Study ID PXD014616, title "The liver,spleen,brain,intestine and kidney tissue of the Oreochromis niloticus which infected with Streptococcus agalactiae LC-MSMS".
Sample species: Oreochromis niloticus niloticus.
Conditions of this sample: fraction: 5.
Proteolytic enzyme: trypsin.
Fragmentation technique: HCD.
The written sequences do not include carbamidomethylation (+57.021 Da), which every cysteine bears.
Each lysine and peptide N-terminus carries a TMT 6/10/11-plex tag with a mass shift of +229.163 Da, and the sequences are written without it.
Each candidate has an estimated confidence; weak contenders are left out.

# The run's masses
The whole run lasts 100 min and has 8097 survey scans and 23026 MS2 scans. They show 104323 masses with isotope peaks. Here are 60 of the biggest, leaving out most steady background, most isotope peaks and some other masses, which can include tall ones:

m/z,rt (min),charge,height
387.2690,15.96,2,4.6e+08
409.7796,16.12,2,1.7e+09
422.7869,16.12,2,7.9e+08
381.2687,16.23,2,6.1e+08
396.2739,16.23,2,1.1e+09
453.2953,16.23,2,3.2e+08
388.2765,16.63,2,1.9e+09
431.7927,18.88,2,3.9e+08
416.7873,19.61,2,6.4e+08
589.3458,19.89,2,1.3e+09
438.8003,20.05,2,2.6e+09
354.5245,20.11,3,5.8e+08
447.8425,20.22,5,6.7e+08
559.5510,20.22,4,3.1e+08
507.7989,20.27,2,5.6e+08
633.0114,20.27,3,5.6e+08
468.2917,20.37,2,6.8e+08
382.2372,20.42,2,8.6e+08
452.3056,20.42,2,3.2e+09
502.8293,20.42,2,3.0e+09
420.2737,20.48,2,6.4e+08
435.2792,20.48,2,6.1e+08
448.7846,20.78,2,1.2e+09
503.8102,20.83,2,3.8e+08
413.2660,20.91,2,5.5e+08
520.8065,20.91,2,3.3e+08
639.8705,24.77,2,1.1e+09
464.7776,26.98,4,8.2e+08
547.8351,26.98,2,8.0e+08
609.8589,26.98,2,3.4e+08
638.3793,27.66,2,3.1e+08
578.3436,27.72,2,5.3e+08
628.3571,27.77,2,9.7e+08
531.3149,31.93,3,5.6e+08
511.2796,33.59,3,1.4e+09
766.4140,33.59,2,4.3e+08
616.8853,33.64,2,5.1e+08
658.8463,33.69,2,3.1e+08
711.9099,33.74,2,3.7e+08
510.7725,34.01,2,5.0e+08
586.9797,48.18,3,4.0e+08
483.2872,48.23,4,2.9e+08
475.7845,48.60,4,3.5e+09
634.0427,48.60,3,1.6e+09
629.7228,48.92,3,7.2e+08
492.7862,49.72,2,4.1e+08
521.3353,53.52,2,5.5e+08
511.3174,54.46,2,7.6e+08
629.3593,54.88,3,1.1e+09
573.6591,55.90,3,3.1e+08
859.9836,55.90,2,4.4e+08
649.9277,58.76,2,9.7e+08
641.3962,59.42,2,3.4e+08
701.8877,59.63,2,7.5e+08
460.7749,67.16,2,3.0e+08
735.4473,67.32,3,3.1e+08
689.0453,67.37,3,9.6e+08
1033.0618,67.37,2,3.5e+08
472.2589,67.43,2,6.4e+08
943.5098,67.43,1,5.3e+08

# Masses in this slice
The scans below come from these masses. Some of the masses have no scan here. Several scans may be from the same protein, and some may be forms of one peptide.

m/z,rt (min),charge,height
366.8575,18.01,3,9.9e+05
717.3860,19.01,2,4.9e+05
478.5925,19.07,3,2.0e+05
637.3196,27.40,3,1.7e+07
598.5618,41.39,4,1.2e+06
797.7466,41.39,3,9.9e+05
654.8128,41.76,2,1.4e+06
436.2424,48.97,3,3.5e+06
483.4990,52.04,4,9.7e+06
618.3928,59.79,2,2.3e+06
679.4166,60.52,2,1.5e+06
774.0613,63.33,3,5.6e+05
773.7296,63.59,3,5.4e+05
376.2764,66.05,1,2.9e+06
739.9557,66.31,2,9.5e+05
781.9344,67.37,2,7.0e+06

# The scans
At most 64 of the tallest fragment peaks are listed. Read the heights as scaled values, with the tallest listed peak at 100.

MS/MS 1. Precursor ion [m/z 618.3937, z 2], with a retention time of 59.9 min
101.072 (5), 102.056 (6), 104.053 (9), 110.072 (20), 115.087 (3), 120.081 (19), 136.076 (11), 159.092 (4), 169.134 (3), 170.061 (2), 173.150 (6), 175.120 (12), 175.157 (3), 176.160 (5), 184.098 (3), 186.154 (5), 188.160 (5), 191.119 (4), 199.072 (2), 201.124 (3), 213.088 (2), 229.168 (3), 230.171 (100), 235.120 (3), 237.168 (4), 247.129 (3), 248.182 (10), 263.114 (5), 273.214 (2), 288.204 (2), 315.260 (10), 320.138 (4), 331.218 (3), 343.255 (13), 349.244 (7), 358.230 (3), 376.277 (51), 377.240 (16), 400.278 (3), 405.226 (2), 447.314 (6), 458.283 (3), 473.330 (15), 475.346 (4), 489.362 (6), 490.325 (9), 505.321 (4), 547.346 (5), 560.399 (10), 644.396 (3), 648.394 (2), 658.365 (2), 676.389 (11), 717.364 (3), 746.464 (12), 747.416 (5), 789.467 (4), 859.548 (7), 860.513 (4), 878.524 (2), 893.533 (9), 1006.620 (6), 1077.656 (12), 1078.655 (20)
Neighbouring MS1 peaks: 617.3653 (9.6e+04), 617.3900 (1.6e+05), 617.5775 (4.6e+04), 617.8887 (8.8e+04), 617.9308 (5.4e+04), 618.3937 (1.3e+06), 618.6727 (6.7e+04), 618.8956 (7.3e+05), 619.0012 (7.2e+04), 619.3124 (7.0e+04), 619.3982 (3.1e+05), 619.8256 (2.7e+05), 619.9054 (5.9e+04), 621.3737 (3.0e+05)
Leading candidate: FIGELAK
Estimated confidence: 0.80
Protein: Regulator of nonsense transcripts 2 (UPF2, I3KNH3), if the peptide is right
Peak identities:
102.056: immonium E
120.081: immonium F
230.171: tag ion
349.244: a1
376.277: y1
377.240: b1
447.314: y2
490.325: b2
547.346: b3
560.399: y3
648.394: a4
676.389: b4
746.464: y5
789.467: b5
859.548: y6
860.513: b6

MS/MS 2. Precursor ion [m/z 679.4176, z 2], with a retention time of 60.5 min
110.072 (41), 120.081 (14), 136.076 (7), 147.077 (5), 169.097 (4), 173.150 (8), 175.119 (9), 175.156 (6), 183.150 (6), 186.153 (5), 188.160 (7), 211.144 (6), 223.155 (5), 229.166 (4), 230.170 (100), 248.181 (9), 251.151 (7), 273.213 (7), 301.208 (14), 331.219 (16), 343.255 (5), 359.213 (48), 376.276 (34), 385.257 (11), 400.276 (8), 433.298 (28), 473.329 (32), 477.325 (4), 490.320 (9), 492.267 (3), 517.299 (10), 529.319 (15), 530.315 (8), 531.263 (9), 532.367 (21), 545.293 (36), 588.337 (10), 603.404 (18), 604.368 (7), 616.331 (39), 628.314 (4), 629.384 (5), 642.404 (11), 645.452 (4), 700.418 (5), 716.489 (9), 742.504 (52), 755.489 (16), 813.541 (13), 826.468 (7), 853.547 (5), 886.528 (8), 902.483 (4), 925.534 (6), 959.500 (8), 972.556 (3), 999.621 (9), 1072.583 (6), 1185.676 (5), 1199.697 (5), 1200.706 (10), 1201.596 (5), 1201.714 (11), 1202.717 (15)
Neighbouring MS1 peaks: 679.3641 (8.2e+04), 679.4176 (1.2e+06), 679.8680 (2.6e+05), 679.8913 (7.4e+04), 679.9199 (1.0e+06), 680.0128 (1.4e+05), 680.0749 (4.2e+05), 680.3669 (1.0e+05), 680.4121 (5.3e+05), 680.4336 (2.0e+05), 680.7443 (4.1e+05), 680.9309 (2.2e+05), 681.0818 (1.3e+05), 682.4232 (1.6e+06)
Leading candidate: EWAPIVGK
Estimated confidence: 0.99
Protein: AP-3 complex subunit beta (AP3B1, I3KEB5)
Peak identities:
230.170: tag ion
331.219: a1
359.213: b1
376.276: y1
433.298: y2
517.299: a2
532.367: y3
545.293: b2
588.337: a3
616.331: b3
645.452: y4
742.504: y5
813.541: y6
826.468: b5
925.534: b6
999.621: y7

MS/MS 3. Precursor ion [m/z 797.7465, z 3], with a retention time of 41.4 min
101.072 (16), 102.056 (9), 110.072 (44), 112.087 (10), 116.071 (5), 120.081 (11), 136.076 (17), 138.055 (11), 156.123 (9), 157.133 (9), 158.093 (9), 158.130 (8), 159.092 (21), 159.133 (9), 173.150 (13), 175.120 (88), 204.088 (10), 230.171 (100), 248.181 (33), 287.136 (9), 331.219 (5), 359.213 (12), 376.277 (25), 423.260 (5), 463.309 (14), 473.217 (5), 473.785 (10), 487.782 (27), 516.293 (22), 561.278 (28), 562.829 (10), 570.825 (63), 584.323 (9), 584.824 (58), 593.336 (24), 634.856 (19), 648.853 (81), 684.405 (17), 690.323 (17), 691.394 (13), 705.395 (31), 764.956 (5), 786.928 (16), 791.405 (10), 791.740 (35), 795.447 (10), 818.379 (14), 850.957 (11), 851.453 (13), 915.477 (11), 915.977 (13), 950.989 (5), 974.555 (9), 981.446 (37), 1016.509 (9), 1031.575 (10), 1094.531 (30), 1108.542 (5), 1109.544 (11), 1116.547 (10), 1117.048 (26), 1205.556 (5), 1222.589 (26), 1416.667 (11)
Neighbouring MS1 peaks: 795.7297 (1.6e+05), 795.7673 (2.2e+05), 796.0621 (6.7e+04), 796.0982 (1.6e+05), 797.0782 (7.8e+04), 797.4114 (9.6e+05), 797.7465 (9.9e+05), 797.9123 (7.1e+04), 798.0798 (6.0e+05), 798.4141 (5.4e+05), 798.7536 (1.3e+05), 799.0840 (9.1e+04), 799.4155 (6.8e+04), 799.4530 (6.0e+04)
Leading candidate: EKEEGHQLYQEAWER isolated at M+1
Estimated confidence: 0.99
Protein: Regulator of nonsense transcripts 2 (UPF2, I3KNH3)
Peak identities:
101.072: immonium Q
102.056: immonium E
110.072: immonium H
112.087: immonium R-17
136.076: immonium Y
158.093: y1-17
159.092: immonium W
175.120: y1
230.171: tag ion
287.136: y2-17
331.219: a1
359.213: b1
423.260: b3^2
473.217: y3-17
487.782: b4^2
516.293: b5^2
561.278: y4
584.824: b6^2
648.853: b7^2
690.323: y5
705.395: b8^2
786.928: b9^2
791.405: prec-18^3
791.740: prec-17^3
818.379: y6
850.957: b10^2
851.453: b10^2 iso1
915.477: b11^2
915.977: b11^2 iso1
950.989: b12^2
974.555: b4
981.446: y7
1016.509: y14^2
1031.575: b5
1094.531: y8
1205.556: y9-17
1222.589: y9
1416.667: y11

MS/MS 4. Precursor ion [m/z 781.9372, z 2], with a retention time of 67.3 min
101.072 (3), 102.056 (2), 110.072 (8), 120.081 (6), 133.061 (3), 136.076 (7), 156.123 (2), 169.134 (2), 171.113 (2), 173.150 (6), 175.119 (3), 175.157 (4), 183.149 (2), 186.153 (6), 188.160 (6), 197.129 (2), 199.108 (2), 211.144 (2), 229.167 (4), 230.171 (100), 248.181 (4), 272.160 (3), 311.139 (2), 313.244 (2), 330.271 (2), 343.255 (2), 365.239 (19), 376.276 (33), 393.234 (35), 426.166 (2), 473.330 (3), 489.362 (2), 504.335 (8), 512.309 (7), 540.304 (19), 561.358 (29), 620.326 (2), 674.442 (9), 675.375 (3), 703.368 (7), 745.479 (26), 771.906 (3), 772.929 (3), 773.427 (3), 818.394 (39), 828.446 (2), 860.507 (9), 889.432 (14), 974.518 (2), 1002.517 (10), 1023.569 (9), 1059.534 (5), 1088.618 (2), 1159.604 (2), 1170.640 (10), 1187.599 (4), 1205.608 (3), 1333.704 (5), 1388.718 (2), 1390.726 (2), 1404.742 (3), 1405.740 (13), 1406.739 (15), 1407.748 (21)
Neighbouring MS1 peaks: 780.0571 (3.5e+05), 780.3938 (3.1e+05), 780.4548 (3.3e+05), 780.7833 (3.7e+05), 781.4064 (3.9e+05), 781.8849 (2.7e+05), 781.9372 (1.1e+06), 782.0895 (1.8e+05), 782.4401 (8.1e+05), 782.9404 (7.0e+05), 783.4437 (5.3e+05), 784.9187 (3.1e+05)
Leading candidate: YFYDALGQK
Estimated confidence: 0.99
Protein: Ependymin-like 1 (LOC100699219, A0A669E4D2)
Peak identities:
101.072: immonium Q
120.081: immonium F
136.076: immonium Y
171.113: int(LG)
230.171: tag ion
311.139: int(FY)
365.239: a1
376.276: y1
393.234: b1
426.166: int(FYD)
504.335: y2
512.309: a2
540.304: b2
561.358: y3
674.442: y4
675.375: a3
703.368: b3
745.479: y5
772.929: prec-18^2
773.427: prec-17^2
818.394: b4
860.507: y6
889.432: b5
974.518: a6
1002.517: b6
1023.569: y7
1059.534: b7
1159.604: a8
1170.640: y8
1187.599: b8

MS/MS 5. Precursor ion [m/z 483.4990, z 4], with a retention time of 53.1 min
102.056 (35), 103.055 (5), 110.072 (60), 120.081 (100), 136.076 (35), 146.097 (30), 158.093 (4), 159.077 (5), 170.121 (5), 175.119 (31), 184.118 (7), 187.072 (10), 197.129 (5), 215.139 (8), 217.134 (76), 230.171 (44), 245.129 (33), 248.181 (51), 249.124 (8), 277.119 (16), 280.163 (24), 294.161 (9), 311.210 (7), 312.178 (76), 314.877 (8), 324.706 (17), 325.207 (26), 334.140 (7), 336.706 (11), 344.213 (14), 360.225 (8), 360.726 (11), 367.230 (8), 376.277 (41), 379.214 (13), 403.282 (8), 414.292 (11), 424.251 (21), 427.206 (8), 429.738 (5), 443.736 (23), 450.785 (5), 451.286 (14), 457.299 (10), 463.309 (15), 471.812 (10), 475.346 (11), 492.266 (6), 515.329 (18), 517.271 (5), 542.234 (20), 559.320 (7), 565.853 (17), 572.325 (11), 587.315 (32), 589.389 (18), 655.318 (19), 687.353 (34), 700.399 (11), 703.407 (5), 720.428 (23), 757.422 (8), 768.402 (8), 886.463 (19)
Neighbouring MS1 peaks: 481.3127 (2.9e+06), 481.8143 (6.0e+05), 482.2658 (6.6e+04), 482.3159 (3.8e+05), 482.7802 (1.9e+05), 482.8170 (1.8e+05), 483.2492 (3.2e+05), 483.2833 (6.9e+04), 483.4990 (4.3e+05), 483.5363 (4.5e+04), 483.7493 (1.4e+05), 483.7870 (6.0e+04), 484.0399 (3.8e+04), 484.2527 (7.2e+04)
Leading candidate: no confident match

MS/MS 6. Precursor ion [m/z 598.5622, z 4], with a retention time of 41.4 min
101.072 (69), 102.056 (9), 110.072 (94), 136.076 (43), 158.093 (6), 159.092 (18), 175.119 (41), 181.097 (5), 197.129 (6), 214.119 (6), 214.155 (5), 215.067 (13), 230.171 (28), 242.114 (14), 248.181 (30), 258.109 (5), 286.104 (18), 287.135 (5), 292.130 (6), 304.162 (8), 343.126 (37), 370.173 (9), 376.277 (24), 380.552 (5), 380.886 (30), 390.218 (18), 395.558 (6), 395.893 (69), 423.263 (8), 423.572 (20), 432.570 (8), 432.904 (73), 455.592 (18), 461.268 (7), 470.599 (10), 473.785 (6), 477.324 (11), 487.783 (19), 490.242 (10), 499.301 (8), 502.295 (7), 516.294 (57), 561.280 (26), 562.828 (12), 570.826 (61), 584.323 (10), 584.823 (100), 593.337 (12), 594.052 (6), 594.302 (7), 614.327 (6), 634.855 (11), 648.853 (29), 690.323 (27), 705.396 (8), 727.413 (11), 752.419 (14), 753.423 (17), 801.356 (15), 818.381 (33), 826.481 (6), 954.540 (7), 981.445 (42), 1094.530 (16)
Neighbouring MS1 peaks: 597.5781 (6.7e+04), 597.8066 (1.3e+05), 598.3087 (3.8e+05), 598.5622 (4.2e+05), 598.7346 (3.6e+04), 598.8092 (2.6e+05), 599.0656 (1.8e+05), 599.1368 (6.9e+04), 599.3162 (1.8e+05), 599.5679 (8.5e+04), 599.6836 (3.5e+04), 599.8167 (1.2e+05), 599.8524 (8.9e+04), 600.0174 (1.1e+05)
Leading candidate: EKEEGHQLYQEAWER isolated at M+1
Estimated confidence: 0.99
Protein: Regulator of nonsense transcripts 2 (UPF2, I3KNH3)
Peak identities:
101.072: immonium Q
102.056: immonium E
110.072: immonium H
136.076: immonium Y
158.093: y1-17
159.092: immonium W
175.119: y1
230.171: tag ion
258.109: int(QE)
287.135: y2-17
292.130: int(YQ)
304.162: y2
390.218: b6^3
423.263: b3^2
432.904: b7^3
470.599: b8^3
487.783: b4^2
490.242: y3
516.294: b5^2
561.280: y4
584.823: b6^2
594.052: prec-17^4
594.302: prec-17^4 iso1
648.853: b7^2
690.323: y5
705.396: b8^2
801.356: y6-17
818.381: y6
981.445: y7
1094.530: y8

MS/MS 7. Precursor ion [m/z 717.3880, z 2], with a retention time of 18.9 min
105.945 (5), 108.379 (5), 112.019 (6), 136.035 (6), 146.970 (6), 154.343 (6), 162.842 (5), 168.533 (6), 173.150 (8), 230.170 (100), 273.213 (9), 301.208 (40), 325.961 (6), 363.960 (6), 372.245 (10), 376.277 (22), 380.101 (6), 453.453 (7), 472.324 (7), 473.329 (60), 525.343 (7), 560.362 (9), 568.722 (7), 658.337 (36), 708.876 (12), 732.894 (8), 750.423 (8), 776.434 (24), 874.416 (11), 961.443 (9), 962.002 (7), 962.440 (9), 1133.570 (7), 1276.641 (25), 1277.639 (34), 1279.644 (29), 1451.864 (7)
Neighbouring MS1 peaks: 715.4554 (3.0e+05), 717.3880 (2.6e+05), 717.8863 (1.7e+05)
Leading candidate: AAGNDSESPK
Estimated confidence: 0.99
Protein: Large ribosomal subunit protein bL19m (MRPL19, I3KBQ1)
Peak identities:
230.170: tag ion
273.213: a1
301.208: b1
372.245: b2
376.277: y1
473.329: y2
560.362: y3
658.337: b5
708.876: prec-17^2
776.434: y5
874.416: b7
961.443: b8
962.440: b8 iso1
1133.570: y9

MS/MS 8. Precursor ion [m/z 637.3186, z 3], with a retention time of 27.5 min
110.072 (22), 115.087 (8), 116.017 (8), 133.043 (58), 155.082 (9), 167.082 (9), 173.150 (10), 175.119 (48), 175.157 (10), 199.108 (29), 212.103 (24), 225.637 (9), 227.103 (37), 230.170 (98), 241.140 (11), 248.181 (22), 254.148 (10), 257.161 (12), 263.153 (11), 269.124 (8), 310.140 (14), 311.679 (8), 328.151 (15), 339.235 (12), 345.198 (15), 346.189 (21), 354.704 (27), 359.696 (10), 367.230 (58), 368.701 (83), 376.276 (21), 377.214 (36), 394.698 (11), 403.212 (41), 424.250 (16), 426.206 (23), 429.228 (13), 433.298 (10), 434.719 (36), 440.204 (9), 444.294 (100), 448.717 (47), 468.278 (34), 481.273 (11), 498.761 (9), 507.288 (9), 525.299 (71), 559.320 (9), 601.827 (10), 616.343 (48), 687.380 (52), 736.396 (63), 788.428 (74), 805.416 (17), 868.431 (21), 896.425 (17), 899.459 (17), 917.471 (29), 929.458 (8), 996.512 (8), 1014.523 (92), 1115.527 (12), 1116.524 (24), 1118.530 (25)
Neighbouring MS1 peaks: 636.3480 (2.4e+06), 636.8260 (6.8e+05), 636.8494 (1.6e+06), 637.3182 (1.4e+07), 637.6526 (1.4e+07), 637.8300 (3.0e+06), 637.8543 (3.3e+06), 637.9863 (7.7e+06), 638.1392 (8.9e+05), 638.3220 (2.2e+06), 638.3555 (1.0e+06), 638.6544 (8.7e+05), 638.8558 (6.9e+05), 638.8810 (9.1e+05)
Leading candidate: HTGPNCPETAGDGLVR
Estimated confidence: 0.99
Protein: Heterogeneous nuclear ribonucleoprotein H1 (hnrnph1, I3KMN9)
Peak identities:
110.072: immonium H
133.043: immonium C(cam)
155.082: int(GP)
175.119: y1
199.108: int(PE-28)
212.103: int(PN)
225.637: b2-18^2
227.103: int(PE)
230.170: tag ion
254.148: b3-18^2
257.161: y2-17
263.153: b3^2
269.124: int(GPN)
310.140: int(PET-18)
311.679: b4^2
328.151: int(PET)
339.235: a1
359.696: b5-18^2
367.230: b1
368.701: b5^2
440.204: b6-17^2
444.294: y4
448.717: b6^2
468.278: b2
498.761: y10-18^2
507.288: b3-18
525.299: b3
559.320: y5
616.343: y6
687.380: y7
736.396: b5
788.428: y8
868.431: a6
896.425: b6
899.459: y9-18
917.471: y9
996.512: y10-18
1014.523: y10

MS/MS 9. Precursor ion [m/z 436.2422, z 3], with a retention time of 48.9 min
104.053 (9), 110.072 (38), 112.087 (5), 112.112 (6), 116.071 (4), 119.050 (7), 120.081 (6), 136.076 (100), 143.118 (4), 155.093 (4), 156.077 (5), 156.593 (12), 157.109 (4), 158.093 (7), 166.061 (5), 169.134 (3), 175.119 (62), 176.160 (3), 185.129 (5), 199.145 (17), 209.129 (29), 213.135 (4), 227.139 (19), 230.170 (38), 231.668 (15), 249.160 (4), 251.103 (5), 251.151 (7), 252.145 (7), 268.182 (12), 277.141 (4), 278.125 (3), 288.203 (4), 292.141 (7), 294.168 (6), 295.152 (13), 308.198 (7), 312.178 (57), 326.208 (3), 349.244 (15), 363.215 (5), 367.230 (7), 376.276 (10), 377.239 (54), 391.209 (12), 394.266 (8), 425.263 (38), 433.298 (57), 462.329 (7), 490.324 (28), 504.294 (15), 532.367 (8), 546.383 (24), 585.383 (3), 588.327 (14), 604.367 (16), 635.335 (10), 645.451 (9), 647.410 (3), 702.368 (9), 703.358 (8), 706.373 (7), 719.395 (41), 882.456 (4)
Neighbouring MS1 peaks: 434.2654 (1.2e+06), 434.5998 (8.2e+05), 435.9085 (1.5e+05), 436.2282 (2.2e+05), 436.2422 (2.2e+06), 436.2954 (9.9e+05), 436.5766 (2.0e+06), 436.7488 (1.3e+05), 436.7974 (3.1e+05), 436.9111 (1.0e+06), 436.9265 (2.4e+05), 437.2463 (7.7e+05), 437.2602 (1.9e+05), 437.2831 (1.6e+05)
Leading candidate: unidentified

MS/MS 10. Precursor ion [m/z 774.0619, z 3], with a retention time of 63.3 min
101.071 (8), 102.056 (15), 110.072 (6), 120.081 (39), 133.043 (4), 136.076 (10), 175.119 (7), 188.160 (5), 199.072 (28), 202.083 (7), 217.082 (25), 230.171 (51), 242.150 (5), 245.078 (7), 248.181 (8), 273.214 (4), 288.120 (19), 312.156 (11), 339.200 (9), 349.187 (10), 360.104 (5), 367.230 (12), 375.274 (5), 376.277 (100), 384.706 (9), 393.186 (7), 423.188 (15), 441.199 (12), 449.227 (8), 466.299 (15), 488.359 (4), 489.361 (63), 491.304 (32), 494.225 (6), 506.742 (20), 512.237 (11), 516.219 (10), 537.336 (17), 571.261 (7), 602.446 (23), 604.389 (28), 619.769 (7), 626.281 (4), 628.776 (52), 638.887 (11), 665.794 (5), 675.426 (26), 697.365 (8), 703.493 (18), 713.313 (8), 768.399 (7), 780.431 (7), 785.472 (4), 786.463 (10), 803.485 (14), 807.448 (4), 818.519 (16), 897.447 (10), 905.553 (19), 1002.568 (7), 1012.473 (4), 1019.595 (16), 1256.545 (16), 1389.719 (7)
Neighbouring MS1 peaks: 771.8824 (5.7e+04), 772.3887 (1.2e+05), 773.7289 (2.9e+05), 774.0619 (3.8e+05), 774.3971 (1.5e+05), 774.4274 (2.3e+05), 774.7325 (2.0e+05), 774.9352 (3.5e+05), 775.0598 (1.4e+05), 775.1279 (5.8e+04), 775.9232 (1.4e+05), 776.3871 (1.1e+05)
Leading candidate: HVACAEDEDFIQALDK isolated at M+1
Estimated confidence: 0.99
Protein: Regulator of nonsense transcripts 2 (UPF2, I3KNH3)
Peak identities:
101.071: immonium Q
102.056: immonium E
110.072: immonium H
120.081: immonium F
133.043: immonium C(cam)
217.082: int(ED-28)
230.171: tag ion
242.150: int(IQ)
245.078: int(ED)
349.187: b4^2
360.104: int(DED)
367.230: b1
376.277: y1
384.706: b5^2
449.227: b6^2
466.299: b2
491.304: y2
506.742: b7^2
537.336: b3
571.261: b8^2
604.389: y3
619.769: b9-18^2
628.776: b9^2
675.426: y4
697.365: b4
768.399: b5
785.472: y5-18
786.463: y5-17
803.485: y5
897.447: b6
1012.473: b7
1256.545: b9

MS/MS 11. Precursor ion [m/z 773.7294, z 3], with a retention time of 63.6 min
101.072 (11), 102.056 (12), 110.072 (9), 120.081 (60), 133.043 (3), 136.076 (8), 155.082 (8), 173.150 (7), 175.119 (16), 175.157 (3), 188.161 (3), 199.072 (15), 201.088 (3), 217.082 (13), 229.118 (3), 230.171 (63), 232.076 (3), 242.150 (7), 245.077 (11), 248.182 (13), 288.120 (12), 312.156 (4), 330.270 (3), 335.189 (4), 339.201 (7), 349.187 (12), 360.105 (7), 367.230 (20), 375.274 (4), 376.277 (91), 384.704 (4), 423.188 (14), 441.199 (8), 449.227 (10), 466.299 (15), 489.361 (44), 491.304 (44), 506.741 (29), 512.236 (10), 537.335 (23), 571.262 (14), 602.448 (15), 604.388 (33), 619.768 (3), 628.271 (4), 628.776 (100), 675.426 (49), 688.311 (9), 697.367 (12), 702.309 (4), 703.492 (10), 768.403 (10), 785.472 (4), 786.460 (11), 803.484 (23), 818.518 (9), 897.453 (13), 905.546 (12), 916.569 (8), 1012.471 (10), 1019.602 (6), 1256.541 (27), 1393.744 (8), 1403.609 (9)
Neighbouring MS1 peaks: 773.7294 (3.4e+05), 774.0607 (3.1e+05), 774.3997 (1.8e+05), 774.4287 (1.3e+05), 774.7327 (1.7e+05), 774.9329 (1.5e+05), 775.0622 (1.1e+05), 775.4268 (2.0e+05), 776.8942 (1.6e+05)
Leading candidate: HVACAEDEDFIQALDK
Estimated confidence: 0.99
Protein: Regulator of nonsense transcripts 2 (UPF2, I3KNH3)
Peak identities:
101.072: immonium Q
102.056: immonium E
110.072: immonium H
120.081: immonium F
133.043: immonium C(cam)
201.088: int(AE)
217.082: int(ED-28)
229.118: int(LD)
230.171: tag ion
232.076: int(AC)
242.150: int(IQ)
245.077: int(ED)
349.187: b4^2
360.105: int(DED)
367.230: b1
376.277: y1
384.704: b5^2
449.227: b6^2
466.299: b2
491.304: y2
506.741: b7^2
537.335: b3
571.262: b8^2
604.388: y3
619.768: b9-18^2
628.776: b9^2
675.426: y4
697.367: b4
702.309: b10^2
768.403: b5
785.472: y5-18
786.460: y5-17
803.484: y5
897.453: b6
916.569: y6
1012.471: b7
1256.541: b9
1403.609: b10

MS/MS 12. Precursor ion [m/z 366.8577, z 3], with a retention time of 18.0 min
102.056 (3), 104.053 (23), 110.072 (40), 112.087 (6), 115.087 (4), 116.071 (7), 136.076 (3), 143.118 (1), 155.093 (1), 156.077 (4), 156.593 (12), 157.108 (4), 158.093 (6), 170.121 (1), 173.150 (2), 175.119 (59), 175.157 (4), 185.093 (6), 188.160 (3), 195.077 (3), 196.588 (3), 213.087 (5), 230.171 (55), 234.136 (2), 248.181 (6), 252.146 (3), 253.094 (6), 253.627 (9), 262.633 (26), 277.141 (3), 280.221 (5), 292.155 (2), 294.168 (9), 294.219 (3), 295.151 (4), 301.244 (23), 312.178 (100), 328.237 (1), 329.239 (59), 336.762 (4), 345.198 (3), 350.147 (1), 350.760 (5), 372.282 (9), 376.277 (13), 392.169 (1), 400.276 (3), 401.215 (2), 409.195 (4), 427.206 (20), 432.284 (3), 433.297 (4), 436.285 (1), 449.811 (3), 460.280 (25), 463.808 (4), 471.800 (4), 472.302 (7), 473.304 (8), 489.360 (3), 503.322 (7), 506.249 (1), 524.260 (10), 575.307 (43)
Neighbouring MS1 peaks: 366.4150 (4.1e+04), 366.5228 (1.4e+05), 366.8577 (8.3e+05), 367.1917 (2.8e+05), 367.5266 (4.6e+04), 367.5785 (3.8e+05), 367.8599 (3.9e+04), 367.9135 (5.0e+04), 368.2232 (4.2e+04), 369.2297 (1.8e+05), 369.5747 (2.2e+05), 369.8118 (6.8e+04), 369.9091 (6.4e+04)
Leading candidate: VMDPDHR
Estimated confidence: 0.99
Protein: AP-3 complex subunit beta (AP3B1, I3KEB5)
Peak identities:
104.053: immonium M
110.072: immonium H
112.087: immonium R-17
156.593: y2^2
157.108: y1-18
158.093: y1-17
175.119: y1
185.093: int(DP-28)
213.087: int(DP)
230.171: tag ion
253.094: int(DH)
253.627: y4-18^2
262.633: y4^2
294.168: y2-18
295.151: y2-17
301.244: a1
312.178: y2
329.239: b1
350.147: int(PDH)
409.195: y3-18
427.206: y3
432.284: a2
460.280: b2
506.249: y4-18
524.260: y4
575.307: b3

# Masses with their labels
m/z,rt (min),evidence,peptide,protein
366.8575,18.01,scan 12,VMDPDHR,AP3B1
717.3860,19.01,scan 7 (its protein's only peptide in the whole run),AAGNDSESPK,MRPL19 (rests on one peptide)
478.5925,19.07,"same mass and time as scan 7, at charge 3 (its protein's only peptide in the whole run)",AAGNDSESPK,MRPL19 (rests on one peptide)
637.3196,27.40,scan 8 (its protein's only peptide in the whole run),HTGPNCPETAGDGLVR,hnrnph1 (rests on one peptide)
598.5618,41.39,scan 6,EKEEGHQLYQEAWER isolated at M+1,UPF2
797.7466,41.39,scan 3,EKEEGHQLYQEAWER isolated at M+1,UPF2
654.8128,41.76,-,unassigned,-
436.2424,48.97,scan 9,unassigned,-
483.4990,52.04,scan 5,unassigned,-
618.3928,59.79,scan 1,FIGELAK (uncertain),"UPF2, if the peptide is right"
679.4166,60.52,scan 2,EWAPIVGK,AP3B1
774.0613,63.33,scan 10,HVACAEDEDFIQALDK isolated at M+1,UPF2
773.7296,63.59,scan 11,HVACAEDEDFIQALDK,UPF2
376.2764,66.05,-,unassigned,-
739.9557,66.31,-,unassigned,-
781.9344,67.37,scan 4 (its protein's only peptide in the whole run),YFYDALGQK,Ependymin-like 1 (A0A669E4D2) (rests on one peptide)

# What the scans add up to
- Scans 2 and 12: 2 peptides of AP-3 complex subunit beta (AP3B1, I3KEB5). These scans cover residues 307-313 and 674-681 of its 1176 residues.
- Scans 3, 6, 10 and 11: 2 peptides of Regulator of nonsense transcripts 2 (UPF2, I3KNH3). These scans cover residues 124-138 and 1108-1123 of its 1275 residues. Scan 1 may belong here too.